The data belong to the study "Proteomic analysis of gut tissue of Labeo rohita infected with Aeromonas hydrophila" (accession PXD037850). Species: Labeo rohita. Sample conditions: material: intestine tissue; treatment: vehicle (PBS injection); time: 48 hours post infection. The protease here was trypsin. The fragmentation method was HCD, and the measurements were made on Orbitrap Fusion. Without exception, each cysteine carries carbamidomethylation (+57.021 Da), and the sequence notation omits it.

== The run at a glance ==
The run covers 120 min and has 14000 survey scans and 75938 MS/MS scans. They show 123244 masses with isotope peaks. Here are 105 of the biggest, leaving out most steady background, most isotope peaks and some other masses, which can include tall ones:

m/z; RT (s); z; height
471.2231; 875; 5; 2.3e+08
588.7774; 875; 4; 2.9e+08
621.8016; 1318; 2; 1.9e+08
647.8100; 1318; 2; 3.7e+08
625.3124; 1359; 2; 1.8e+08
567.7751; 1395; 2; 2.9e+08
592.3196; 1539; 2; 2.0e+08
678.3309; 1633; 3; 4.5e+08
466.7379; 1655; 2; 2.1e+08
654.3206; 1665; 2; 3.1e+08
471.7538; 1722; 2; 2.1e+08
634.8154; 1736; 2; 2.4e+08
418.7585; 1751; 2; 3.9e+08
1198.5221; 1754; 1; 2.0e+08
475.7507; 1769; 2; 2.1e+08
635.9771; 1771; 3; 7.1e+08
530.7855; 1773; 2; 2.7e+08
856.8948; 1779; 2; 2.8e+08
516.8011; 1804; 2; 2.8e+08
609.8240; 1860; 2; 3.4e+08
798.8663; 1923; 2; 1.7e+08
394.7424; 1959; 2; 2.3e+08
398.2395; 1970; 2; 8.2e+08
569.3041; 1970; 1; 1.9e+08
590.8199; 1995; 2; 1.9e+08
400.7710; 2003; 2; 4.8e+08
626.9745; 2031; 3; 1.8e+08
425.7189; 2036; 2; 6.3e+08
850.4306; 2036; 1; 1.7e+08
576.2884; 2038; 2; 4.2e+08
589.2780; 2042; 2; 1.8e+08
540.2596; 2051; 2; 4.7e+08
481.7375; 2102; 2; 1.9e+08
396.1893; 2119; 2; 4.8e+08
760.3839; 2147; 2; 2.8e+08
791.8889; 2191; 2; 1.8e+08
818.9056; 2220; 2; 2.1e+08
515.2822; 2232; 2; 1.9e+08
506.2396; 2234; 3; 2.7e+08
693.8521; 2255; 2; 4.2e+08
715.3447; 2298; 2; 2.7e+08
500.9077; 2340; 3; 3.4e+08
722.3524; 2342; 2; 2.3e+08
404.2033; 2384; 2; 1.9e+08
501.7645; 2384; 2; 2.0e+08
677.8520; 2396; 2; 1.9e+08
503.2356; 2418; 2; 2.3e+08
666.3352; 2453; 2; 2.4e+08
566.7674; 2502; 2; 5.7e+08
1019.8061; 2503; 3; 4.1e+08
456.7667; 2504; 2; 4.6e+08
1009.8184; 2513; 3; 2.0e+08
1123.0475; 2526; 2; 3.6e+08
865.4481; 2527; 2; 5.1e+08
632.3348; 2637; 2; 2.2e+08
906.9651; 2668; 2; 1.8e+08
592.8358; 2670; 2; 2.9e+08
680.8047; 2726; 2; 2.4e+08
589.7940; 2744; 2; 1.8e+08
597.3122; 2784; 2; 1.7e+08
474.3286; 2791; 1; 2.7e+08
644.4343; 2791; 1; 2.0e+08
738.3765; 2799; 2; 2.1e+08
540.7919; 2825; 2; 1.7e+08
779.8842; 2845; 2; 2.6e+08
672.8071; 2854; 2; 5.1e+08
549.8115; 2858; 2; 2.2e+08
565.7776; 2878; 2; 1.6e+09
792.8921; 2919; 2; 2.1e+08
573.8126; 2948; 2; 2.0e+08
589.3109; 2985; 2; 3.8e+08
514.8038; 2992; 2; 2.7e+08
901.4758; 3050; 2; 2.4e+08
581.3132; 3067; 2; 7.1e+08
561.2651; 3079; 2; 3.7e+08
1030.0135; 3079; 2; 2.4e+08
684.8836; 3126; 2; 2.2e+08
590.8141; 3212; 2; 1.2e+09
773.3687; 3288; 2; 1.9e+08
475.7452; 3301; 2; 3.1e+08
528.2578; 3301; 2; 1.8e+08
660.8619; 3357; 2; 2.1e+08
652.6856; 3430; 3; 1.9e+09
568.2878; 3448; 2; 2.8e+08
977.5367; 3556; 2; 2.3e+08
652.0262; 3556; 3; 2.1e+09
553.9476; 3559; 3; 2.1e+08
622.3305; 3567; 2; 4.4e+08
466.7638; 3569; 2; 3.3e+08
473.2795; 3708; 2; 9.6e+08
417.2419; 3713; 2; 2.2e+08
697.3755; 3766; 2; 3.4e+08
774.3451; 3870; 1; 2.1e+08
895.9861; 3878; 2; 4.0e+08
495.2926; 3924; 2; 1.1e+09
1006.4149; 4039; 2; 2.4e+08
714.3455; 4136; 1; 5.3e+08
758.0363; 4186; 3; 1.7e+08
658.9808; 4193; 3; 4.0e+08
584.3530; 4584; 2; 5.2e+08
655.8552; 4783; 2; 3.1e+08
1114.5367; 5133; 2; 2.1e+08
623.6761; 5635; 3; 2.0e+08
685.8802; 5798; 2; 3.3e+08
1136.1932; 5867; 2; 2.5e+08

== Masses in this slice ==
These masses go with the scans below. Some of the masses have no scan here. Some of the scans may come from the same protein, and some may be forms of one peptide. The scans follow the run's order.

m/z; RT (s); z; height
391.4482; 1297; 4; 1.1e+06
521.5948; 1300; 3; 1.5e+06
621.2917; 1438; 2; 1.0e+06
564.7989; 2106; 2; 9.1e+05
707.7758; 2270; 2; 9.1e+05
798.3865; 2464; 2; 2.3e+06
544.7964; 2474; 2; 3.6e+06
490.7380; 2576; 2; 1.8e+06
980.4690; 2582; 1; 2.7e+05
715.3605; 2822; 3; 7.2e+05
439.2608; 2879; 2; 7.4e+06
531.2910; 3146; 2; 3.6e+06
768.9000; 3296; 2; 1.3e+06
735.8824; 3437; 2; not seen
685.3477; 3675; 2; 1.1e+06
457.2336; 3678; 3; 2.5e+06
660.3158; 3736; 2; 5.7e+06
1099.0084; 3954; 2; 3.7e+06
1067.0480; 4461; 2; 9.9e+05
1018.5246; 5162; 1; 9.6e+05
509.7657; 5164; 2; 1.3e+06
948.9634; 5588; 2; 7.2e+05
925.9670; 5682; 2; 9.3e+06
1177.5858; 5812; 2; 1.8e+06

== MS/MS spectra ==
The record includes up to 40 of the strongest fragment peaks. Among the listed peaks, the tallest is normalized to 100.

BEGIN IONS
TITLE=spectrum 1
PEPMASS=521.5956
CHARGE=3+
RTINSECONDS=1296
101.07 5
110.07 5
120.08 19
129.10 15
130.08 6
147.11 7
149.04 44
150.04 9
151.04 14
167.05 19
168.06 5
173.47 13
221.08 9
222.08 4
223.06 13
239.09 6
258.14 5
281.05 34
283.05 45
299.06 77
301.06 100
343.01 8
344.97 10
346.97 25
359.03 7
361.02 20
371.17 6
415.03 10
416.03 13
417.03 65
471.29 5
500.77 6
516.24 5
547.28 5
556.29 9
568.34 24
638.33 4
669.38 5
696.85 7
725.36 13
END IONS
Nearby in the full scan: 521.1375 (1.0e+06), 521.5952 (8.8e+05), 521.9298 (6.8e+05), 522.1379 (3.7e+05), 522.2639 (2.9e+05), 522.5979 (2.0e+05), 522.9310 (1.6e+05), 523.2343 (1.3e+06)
Annotation: y1 = 147.11; y4 = 471.29; y5 = 568.34; y9 2+ = 500.77; y11 2+ = 638.33; y1-H2O = 129.10; y1-NH3 = 130.08; y2-NH3 = 258.14; y10-NH3 2+ = 556.29; imm Q = 101.07; imm H = 110.07; imm F = 120.08
First choice: EGTFQGHHTPPVQK (confidence 90%)

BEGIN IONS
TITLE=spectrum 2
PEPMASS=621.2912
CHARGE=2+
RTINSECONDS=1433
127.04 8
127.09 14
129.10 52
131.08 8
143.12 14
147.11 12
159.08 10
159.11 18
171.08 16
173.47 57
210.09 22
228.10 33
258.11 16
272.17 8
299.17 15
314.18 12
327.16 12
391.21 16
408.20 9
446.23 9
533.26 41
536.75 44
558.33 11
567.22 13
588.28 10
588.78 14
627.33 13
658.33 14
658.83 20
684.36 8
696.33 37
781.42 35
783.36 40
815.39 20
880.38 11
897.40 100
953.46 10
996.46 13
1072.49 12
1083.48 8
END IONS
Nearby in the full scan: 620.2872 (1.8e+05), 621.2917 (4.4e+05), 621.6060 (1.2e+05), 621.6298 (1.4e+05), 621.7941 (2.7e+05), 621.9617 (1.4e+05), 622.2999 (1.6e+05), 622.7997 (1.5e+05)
Annotation: y2 = 272.17; y4 = 446.23; y5 = 533.26; y6 = 696.33; y7 = 783.36; y8 = 897.40; y9 = 996.46; b2 = 159.08; y8-NH3 = 880.38; b3-H2O = 228.10; b4-H2O = 327.16; a2 = 131.08
First choice: ASSVNSYSSSPR (confidence 99%)

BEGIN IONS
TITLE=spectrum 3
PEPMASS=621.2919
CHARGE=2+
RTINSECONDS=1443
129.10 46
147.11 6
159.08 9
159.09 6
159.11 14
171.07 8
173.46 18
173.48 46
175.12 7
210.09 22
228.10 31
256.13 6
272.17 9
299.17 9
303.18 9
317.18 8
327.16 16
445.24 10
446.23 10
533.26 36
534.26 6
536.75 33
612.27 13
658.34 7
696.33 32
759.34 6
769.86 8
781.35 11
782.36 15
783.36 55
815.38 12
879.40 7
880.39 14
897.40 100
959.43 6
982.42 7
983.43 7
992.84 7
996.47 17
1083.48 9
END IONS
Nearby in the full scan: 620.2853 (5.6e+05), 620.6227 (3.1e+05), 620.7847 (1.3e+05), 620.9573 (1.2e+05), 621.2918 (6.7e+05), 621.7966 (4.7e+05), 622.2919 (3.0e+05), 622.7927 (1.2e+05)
The same precursor as scan 2 and at about the same time. Recurring here: that scan's b2, y2, y4, y5, y6, y7, y8 and y9.
Annotation: y1 = 175.12; y2 = 272.17; y4 = 446.23; y5 = 533.26; y6 = 696.33; y7 = 783.36; y8 = 897.40; y9 = 996.47; b2 = 159.08; y8-H2O = 879.40; b3-H2O = 228.10; b4-H2O = 327.16
First choice: ASSVNSYSSSPR (confidence 99%)

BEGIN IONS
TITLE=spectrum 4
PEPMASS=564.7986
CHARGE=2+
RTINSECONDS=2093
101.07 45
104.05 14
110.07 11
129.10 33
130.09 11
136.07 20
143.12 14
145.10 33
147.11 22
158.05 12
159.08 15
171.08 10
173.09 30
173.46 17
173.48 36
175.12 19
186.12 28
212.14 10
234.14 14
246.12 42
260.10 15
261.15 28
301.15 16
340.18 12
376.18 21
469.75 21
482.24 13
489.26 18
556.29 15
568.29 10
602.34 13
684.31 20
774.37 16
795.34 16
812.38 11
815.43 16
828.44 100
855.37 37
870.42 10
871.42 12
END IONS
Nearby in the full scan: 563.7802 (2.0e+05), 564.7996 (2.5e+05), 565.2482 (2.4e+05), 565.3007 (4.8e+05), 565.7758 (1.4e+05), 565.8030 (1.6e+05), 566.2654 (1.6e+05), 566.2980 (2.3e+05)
Annotation: y1 = 147.11; y2 = 261.15; y3 = 376.18; y4 = 489.26; y5 = 602.34; y7 = 828.44; b2 = 173.09; b3 = 301.15; y1-H2O = 129.10; y1-NH3 = 130.09; y8-H2O 2+ = 469.75; a2 = 145.10; int. PEI = 340.18; int. PEIID = 568.29; imm Q = 101.07
First choice: TAQPEIIDNK (confidence 99%)

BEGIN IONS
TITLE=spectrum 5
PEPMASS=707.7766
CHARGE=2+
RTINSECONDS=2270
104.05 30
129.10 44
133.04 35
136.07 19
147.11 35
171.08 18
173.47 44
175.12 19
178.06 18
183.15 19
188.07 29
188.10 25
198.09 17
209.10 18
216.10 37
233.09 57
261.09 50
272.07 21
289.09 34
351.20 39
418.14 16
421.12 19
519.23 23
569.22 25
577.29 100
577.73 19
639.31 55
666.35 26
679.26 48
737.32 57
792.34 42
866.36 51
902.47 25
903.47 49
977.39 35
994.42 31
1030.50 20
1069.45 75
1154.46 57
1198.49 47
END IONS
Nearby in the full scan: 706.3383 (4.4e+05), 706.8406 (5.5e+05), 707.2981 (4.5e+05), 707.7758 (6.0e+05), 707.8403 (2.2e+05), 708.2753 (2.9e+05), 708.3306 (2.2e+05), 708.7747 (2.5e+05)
Annotation: y1 = 147.11; y3 = 351.20; y5 = 577.29; y6 = 737.32; y7 = 866.36; y8 = 994.42; y9 = 1154.46; y9 2+ = 577.73; b2 = 261.09; b3 = 421.12; y1-H2O = 129.10; y8-NH3 = 977.39; y9-NH3 2+ = 569.22; a2 = 233.09; int. CQ = 289.09; int. ECQ = 418.14; imm M = 104.05; imm C(cam) = 133.04
First choice: MECQECPEGFK (confidence 99%)
Further peaks fit a co-eluting peptide: NTEGGYLCSCPR [z=2] - y1 = 175.12; b2 = 216.10; y4 = 519.23; y5 = 679.26; y6 = 792.34; y9 = 1069.45; y10 = 1198.49

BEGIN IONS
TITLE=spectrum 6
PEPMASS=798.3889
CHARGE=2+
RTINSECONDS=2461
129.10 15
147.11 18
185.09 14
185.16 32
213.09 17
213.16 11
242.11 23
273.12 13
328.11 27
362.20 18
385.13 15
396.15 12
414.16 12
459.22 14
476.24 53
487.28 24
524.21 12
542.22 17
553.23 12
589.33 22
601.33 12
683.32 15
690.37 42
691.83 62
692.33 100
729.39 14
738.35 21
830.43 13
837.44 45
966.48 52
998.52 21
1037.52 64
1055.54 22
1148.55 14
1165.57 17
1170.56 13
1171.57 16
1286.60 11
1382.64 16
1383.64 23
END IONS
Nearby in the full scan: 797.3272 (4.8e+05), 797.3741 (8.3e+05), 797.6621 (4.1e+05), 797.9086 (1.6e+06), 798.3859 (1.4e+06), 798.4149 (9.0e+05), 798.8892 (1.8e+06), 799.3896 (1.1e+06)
Annotation: y1 = 147.11; y3 = 362.20; y4 = 476.24; y5 = 589.33; y6 = 690.37; y7 = 837.44; y8 = 966.48; y9 = 1037.52; y10 = 1165.57; y1-H2O = 129.10; y4-NH3 = 459.22; y10-NH3 = 1148.55; b3-H2O = 242.11; b5-NH3 = 414.16; b6-NH3 = 542.22; int. TGN = 273.12
First choice: GTTGNQAEFTINNTK (confidence 99%)
Further peaks fit a co-eluting peptide: VIPDDGPATQNPSGVK [z=2] - b2 = 213.16; y5 = 487.28; y6 = 601.33; y7 = 729.39; y8 = 830.43; y10 = 998.52; y11 = 1055.54; y12 = 1170.56; y14 = 1382.64

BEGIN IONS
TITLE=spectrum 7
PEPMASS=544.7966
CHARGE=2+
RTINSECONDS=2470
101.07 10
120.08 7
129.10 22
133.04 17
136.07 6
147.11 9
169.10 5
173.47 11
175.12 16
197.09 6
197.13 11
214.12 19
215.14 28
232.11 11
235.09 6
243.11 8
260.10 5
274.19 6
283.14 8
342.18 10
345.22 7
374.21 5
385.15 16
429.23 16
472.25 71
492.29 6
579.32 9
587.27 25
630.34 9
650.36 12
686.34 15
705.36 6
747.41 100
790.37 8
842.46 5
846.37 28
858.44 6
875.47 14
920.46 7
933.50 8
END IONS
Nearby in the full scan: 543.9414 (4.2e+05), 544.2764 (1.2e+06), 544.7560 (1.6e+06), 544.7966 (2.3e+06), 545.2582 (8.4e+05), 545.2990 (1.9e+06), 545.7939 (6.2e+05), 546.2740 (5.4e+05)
Annotation: y1 = 175.12; y2 = 274.19; y3 = 345.22; y4 = 492.29; y5 = 579.32; y6 = 650.36; y7 = 747.41; y7 2+ = 374.21; y8 = 875.47; b2 = 214.12; b3 = 342.18; y8-NH3 = 858.44; y8-H2O 2+ = 429.23; b2-NH3 = 197.09; int. PA = 169.10; int. NQ = 243.11; imm Q = 101.07; imm F = 120.08
First choice: VNQPASFAVR (confidence 99%)

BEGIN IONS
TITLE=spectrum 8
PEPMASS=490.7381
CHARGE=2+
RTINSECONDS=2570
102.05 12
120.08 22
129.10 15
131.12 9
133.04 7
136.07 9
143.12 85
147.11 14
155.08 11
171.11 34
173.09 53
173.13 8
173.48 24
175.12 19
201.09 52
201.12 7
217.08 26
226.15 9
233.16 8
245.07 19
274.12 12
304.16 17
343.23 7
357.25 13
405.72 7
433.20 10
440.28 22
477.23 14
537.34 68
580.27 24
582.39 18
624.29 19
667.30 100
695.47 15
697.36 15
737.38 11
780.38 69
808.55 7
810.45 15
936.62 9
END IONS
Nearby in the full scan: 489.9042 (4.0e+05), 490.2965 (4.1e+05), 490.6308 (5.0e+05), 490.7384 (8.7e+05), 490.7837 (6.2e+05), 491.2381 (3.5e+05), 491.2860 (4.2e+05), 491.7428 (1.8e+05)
Annotation: y1 = 175.12; y2 = 304.16; y3 = 433.20; y4 = 580.27; y5 = 667.30; y6 = 780.38; b2 = 201.09; a2 = 173.09; int. EISF = 477.23; imm E = 102.05; imm F = 120.08
First choice: AEISFEER (confidence 99%)
Further peaks fit a co-eluting peptide: AVLCPPPVK [z=2] - y1 = 147.11; b2 = 171.11; y3 = 343.23; y4 = 440.28; y5 = 537.34; y6 = 697.36; y7 = 810.45

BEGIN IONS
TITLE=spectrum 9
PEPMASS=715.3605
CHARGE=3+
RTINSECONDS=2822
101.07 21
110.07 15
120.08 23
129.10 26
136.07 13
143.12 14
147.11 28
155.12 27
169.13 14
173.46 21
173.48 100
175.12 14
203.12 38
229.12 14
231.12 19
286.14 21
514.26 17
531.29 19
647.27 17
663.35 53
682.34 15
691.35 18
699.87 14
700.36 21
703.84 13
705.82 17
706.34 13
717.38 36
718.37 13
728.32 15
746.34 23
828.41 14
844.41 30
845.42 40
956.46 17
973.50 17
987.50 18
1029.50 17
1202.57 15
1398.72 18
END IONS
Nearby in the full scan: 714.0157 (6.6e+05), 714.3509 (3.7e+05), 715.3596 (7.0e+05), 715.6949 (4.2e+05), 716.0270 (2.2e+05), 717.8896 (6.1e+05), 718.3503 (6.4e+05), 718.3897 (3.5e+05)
Annotation: y1 = 147.11; y4 = 531.29; y6 = 717.38; y8 = 973.50; y12 = 1398.72; y12 2+ = 699.87; b2 = 231.12; b6 = 647.27; b7 = 746.34; y1-H2O = 129.10; y4-NH3 = 514.26; y6-NH3 = 700.36; y7-NH3 = 828.41; y8-NH3 = 956.46; y12-NH3 2+ = 691.35; b7-H2O = 728.32; a2 = 203.12; int. PVTQQQ = 682.34; imm Q = 101.07
First choice: VMATDEVPVTQQQSVQQQK (confidence 90%)

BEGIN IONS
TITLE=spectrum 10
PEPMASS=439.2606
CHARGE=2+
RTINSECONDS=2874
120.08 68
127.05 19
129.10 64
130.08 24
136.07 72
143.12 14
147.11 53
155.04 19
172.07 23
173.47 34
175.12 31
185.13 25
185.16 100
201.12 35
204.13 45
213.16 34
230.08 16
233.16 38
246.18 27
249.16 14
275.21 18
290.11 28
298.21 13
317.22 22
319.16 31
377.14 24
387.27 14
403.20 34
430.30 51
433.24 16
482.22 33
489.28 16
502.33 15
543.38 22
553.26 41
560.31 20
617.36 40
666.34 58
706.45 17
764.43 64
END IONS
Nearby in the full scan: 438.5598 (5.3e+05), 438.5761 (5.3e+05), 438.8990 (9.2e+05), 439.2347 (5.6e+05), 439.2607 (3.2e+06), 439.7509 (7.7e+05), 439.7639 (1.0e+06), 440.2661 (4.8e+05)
Annotation: y1 = 147.11; y2 = 246.18; y3 = 317.22; y4 = 430.30; y5 = 543.38; y6 = 706.45; b2 = 172.07; y1-H2O = 129.10; y1-NH3 = 130.08; b2-NH3 = 155.04; int. ILA = 298.21; imm Y = 136.07
First choice: GNYILAVK (confidence 99%)

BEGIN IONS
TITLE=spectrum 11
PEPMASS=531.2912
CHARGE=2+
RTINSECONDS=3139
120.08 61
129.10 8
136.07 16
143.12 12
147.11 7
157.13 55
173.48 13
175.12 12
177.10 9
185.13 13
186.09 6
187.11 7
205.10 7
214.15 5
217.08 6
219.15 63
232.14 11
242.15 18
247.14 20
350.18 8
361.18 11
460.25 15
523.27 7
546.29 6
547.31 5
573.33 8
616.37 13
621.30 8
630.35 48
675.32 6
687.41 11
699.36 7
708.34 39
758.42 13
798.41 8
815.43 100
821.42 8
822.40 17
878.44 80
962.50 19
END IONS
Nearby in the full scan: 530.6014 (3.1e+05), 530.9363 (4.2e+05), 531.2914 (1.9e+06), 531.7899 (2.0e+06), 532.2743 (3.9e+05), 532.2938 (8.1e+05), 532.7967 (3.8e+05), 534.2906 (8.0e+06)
Annotation: y1 = 175.12; y2 = 232.14; y3 = 361.18; y4 = 460.25; y5 = 573.33; y6 = 630.35; y8 = 815.43; y9 = 962.50; b2 = 247.14; y8-NH3 = 798.41; a2 = 219.15; int. FG-CO = 177.10; int. GQ = 186.09; int. FG = 205.10; imm F = 120.08
First choice: VFGQGLVEGR (confidence 99%)
Further peaks fit a co-eluting peptide: AIGLSNFNAR [z=2] - b2 = 185.13; b3 = 242.15; y5 = 621.30; y6 = 708.34; y7 = 821.42; y8 = 878.44

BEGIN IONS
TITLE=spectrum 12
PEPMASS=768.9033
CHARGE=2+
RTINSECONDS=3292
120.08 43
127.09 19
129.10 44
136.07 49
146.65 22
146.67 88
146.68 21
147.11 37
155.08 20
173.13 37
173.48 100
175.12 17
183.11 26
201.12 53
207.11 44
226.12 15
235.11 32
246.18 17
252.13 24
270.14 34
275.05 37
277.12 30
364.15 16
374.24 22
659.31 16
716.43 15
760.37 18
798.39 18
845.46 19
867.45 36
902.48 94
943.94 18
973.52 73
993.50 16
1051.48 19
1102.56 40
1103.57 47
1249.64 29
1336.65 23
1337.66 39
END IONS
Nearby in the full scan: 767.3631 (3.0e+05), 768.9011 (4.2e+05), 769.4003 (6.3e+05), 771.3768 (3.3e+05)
Annotation: y1 = 147.11; y2 = 246.18; y3 = 374.24; y6 = 716.43; y7 = 845.46; y8 = 902.48; y9 = 973.52; y10 = 1102.56; y11 = 1249.64; y12 = 1336.65; b2 = 201.12; y1-H2O = 129.10; b2-H2O = 183.11; b3-H2O = 270.14; a2 = 173.13; p-NH3 2+ = 760.37; int. SF-CO = 207.11; int. SF = 235.11; int. FE = 277.12; int. SFE = 364.15; imm F = 120.08; y10 13C = 1103.57
First choice: VTSFEAGEQTLQVK (confidence 90%)

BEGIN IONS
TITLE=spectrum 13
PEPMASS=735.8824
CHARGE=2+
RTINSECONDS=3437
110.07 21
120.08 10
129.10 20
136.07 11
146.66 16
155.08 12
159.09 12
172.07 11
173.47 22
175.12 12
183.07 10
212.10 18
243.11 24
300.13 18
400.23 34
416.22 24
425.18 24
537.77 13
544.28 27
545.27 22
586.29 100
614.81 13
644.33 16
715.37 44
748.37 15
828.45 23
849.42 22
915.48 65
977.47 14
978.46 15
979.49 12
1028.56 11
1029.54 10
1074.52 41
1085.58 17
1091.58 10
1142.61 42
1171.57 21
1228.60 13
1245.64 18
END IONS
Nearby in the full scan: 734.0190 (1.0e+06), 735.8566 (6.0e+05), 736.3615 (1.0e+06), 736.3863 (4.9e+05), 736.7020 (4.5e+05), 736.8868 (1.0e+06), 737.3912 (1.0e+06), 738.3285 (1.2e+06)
Annotation: y1 = 175.12; y4 = 416.22; y5 = 545.27; y6 = 644.33; y7 = 715.37; y8 = 828.45; y9 = 915.48; y10 = 1028.56; y11 = 1085.58; y12 = 1142.61; b2-H2O = 183.07; b6-H2O = 425.18; int. GAGG = 243.11
First choice: EAGAGGLSIAVEGPSR (confidence 99%)

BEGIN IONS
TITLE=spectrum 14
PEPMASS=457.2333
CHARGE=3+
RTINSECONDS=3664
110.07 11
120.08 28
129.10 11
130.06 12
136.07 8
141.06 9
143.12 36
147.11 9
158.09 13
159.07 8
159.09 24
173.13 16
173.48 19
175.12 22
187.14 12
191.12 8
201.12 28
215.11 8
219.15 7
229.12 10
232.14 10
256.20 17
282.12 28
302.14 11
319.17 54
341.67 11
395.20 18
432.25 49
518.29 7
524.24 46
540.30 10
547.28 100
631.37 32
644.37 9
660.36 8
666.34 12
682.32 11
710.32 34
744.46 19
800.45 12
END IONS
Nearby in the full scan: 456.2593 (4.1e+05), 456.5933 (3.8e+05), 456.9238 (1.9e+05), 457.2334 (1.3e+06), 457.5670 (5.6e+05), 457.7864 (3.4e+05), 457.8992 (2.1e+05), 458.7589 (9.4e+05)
Annotation: y1 = 175.12; y2 = 232.14; y3 = 319.17; y4 = 432.25; y5 = 547.28; y6 = 660.36; b3 = 282.12; b4 = 395.20; b5 = 524.24; b6 = 710.32; y1-NH3 = 158.09; y2-NH3 = 215.11; y3-NH3 = 302.14; a6 = 682.32; int. IS-CO = 173.13; int. IS = 201.12; int. ID = 229.12; imm H = 110.07; imm W = 159.09
First choice: SGHLEWIDISGR (confidence 99%)

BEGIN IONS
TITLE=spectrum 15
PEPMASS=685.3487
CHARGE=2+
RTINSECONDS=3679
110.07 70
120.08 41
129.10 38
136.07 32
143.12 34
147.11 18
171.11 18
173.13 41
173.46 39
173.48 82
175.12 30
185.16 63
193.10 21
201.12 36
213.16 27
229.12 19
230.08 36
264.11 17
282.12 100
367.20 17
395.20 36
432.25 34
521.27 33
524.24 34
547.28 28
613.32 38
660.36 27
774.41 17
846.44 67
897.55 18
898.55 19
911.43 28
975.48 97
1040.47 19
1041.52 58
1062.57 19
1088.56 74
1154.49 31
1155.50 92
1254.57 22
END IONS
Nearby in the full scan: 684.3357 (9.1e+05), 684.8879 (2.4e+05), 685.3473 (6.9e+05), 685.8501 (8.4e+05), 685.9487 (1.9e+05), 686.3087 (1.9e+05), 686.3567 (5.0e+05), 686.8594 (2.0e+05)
Same neutral mass as scan 14, in a different charge state and at about the same time. The peaks in common include scan 14's b3, b4, b5, y1, y4, y5 and y6.
Annotation: y1 = 175.12; y4 = 432.25; y5 = 547.28; y6 = 660.36; y7 = 846.44; y8 = 975.48; y9 = 1088.56; y10 2+ = 613.32; b3 = 282.12; b4 = 395.20; b5 = 524.24; b3-H2O = 264.11; a4 = 367.20; int. IS-CO = 173.13; int. IS = 201.12; int. ID = 229.12; imm H = 110.07
First choice: SGHLEWIDISGR (confidence 99%)

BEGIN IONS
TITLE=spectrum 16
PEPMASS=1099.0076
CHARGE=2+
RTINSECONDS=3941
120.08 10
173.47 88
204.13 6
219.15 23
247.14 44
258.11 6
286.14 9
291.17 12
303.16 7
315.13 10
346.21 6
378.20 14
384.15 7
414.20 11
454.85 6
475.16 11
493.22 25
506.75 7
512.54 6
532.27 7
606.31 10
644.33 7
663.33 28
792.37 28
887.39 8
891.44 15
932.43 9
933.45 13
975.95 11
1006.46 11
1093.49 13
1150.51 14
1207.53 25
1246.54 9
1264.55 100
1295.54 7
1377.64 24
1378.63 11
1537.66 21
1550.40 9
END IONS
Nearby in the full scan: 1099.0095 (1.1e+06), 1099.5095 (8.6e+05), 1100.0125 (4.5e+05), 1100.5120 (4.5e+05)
Annotation: y2 = 204.13; y3 = 291.17; y4 = 378.20; y5 = 493.22; y6 = 606.31; y7 = 663.33; y8 = 792.37; y9 = 891.44; y10 = 1006.46; y11 = 1093.49; y12 = 1150.51; y13 = 1207.53; y14 = 1264.55; y15 = 1377.64; y16 = 1537.66; y20 2+ = 975.95; b2 = 247.14; b3 = 346.21; b5 = 532.27; b8 = 933.45; y14-H2O = 1246.54; a2 = 219.15; int. EQ = 258.11; int. VGE = 286.14; int. GEQ = 315.13; int. GEQC = 475.16; imm F = 120.08
First choice: VFVGEQCIGGGSDVEGLDSSGK (confidence 99%)

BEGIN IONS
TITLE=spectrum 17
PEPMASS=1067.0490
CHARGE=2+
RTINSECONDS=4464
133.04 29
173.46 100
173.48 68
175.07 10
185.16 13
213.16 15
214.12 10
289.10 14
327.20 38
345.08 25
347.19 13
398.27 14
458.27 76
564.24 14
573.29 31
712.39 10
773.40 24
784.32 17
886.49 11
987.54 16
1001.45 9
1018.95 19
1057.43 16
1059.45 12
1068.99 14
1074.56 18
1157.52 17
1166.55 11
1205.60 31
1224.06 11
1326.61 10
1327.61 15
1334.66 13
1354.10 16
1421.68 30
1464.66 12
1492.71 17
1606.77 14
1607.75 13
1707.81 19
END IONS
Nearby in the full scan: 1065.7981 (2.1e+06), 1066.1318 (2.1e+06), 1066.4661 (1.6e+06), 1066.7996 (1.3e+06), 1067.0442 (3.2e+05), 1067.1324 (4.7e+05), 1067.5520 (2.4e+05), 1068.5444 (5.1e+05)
Annotation: y4 = 458.27; y5 = 573.29; y7 = 773.40; y8 = 886.49; y9 = 987.54; y10 = 1074.56; y11 = 1205.60; y12 = 1334.66; y13 = 1421.68; y14 = 1492.71; y15 = 1606.77; y16 = 1707.81; b2 = 213.16; b3 = 327.20; b7 = 712.39; a2 = 185.16; int. VN = 214.12
First choice: LVNVTNASEMSTLTVDPVSR (confidence 99%)

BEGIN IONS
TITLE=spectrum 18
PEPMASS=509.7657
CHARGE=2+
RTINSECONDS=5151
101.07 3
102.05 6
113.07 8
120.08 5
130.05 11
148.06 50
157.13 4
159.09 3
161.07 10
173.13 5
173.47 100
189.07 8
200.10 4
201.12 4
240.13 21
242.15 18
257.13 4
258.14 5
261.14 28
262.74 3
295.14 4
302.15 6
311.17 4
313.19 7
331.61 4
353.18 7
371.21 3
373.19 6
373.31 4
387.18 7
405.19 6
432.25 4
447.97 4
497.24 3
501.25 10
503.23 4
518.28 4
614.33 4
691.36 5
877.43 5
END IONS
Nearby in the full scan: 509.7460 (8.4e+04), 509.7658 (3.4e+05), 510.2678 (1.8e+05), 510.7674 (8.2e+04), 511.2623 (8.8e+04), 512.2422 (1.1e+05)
Annotation: y1 = 148.06; y2 = 261.14; y4 = 405.19; y5 = 518.28; b2 = 189.07; b3 = 302.15; b5 = 501.25; b6 = 614.33; y1-H2O = 130.05; y4-H2O = 387.18; a2 = 161.07; int. IGS-H2O = 240.13; int. AIG = 242.15; int. IGS = 258.14; int. LQA = 313.19; int. MLQ = 373.19; imm Q = 101.07; imm E = 102.05
First choice: GMLQAIGSLE (confidence 98%)

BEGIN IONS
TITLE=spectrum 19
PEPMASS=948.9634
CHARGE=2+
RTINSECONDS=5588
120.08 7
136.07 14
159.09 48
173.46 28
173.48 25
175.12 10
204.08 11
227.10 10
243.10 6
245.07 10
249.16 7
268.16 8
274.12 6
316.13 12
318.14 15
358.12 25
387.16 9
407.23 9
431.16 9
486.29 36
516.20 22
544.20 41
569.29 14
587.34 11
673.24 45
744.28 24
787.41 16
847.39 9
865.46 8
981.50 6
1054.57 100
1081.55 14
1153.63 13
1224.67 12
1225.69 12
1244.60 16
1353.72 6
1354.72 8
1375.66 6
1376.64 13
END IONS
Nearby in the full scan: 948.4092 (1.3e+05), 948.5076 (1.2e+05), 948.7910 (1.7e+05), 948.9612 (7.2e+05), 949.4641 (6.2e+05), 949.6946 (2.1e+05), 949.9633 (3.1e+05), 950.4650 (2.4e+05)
Annotation: y4 = 486.29; y5 = 587.34; y7 = 787.41; y10 = 1054.57; y11 = 1153.63; y12 = 1224.67; y13 = 1353.72; b2 = 243.10; b3 = 358.12; b4 = 544.20; b5 = 673.24; b6 = 744.28; a4 = 516.20; int. PE = 227.10; int. ED = 245.07; int. AVP = 268.16; int. WE = 316.13; int. WEA = 387.16; int. EDW = 431.16; int. PAVAET = 569.29; imm W = 159.09; y13 13C = 1354.72
First choice: (+42.01)-AEDWEAVPAVAETPEIK (confidence 99%)

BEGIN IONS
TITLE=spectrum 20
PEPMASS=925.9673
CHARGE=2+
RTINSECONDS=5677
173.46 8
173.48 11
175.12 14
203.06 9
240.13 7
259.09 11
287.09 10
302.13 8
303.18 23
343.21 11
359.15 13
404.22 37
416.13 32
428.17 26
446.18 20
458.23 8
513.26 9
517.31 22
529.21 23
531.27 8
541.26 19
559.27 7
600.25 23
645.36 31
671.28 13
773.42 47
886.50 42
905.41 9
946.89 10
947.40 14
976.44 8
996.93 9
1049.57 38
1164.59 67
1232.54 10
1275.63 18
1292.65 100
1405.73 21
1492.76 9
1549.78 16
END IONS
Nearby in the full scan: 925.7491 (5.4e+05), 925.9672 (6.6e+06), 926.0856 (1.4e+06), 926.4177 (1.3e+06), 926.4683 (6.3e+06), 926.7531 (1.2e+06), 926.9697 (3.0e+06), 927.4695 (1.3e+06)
Annotation: y1 = 175.12; y3 = 303.18; y4 = 404.22; y5 = 517.31; y6 = 645.36; y7 = 773.42; y8 = 886.50; y9 = 1049.57; y10 = 1164.59; y11 = 1292.65; y12 = 1405.73; y13 = 1492.76; y14 = 1549.78; b2 = 203.06; b3 = 302.13; b4 = 359.15; b5 = 446.18; b6 = 559.27; y11-NH3 = 1275.63; b5-H2O = 428.17; b6-H2O = 541.26; b9-H2O = 947.40; a6 = 531.27
First choice: SDVGSIQDYLQQITGAR (confidence 99%)

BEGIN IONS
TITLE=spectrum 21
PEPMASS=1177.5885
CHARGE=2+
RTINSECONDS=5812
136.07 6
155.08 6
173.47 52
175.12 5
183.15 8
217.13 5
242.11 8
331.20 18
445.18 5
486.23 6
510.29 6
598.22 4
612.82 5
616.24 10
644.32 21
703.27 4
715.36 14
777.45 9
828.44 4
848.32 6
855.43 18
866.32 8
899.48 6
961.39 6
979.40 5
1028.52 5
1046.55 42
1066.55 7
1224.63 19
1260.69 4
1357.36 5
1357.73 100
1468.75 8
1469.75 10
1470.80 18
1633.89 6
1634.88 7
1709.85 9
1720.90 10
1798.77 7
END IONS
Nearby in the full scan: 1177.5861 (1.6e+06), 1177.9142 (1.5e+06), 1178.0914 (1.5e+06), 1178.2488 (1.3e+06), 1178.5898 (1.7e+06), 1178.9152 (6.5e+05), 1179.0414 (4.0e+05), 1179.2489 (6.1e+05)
Annotation: y1 = 175.12; y6 = 777.45; y9 = 1046.55; y11 = 1260.69; y12 = 1357.73; y14 = 1633.89; y15 = 1720.90; b6-H2O = 616.24; b7-H2O = 703.27; b8-H2O = 866.32; b9-H2O = 979.40; int. PG = 155.08; imm Y = 136.07; y14 13C = 1634.88
First choice: DGTCTVSYLPTLPGDYNILVR (confidence 90%)

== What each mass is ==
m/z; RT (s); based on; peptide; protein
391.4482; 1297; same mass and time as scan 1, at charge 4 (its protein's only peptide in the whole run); EGTFQGHHTPPVQK; COIII (rests on one peptide)
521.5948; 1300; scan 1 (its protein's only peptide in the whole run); EGTFQGHHTPPVQK; COIII (rests on one peptide)
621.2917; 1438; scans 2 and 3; ASSVNSYSSSPR; Filamin-B (A0ABQ8M7X5)
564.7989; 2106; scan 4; TAQPEIIDNK; Filamin-B (A0ABQ8M7X5)
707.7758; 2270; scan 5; MECQECPEGFK; Filamin-B (A0ABQ8M7X5)
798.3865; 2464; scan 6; GTTGNQAEFTINNTK; Filamin-B (A0ABQ8M7X5)
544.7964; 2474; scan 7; VNQPASFAVR; Filamin-B (A0ABQ8M7X5)
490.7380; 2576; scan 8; AEISFEER; Filamin-B (A0ABQ8M7X5)
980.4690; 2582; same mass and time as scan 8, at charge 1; AEISFEER; Filamin-B (A0ABQ8M7X5)
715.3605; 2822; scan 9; VMATDEVPVTQQQSVQQQK; Filamin-B (A0ABQ8M7X5)
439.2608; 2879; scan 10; GNYILAVK; Filamin-B (A0ABQ8M7X5)
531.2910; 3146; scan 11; VFGQGLVEGR; Filamin-B (A0ABQ8M7X5)
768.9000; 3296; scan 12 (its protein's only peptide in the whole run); VTSFEAGEQTLQVK; Venom prothrombin activator vestarin-D1 (A0ABQ8L621) (rests on one peptide)
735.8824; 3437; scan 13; EAGAGGLSIAVEGPSR; Filamin-B (A0ABQ8M7X5)
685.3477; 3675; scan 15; SGHLEWIDISGR; Glutaredoxin-1 (A0A498LZX5)
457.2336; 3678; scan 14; SGHLEWIDISGR; Glutaredoxin-1 (A0A498LZX5)
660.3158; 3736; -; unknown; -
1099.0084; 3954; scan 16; VFVGEQCIGGGSDVEGLDSSGK; Glutaredoxin-1 (A0A498LZX5)
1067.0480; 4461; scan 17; LVNVTNASEMSTLTVDPVSR; Filamin-B (A0ABQ8M7X5)
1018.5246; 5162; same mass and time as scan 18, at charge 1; GMLQAIGSLE; Glutaredoxin-1 (A0A498LZX5)
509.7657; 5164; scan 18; GMLQAIGSLE; Glutaredoxin-1 (A0A498LZX5)
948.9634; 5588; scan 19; (+42.01)-AEDWEAVPAVAETPEIK; Small ribosomal subunit protein uS7 (A0ABQ8M0K4)
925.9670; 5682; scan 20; SDVGSIQDYLQQITGAR; Glutaredoxin-1 (A0A498LZX5)
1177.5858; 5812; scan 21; DGTCTVSYLPTLPGDYNILVR; Filamin-B (A0ABQ8M7X5)

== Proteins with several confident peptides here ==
- Scans 2, 3, 4, 5, 6, 7, 8, 9, 10, 11, 13, 17 and 21: 12 peptides of Filamin-B (H4Q32_023159, A0ABQ8M7X5). These scans cover residues 1644-1662, 1716-1725, 1818-1838, 1952-1961, 2124-2147, 2201-2210, 2296-2310, 2328-2338, 2375-2406 and 2478-2485 of its 2501 residues.
- Scans 14, 15, 16, 18 and 20: 4 peptides of Glutaredoxin-1 (ROHU_029365, A0A498LZX5). These scans cover residues 39-67, 72-93 and 96-105 of its 105 residues.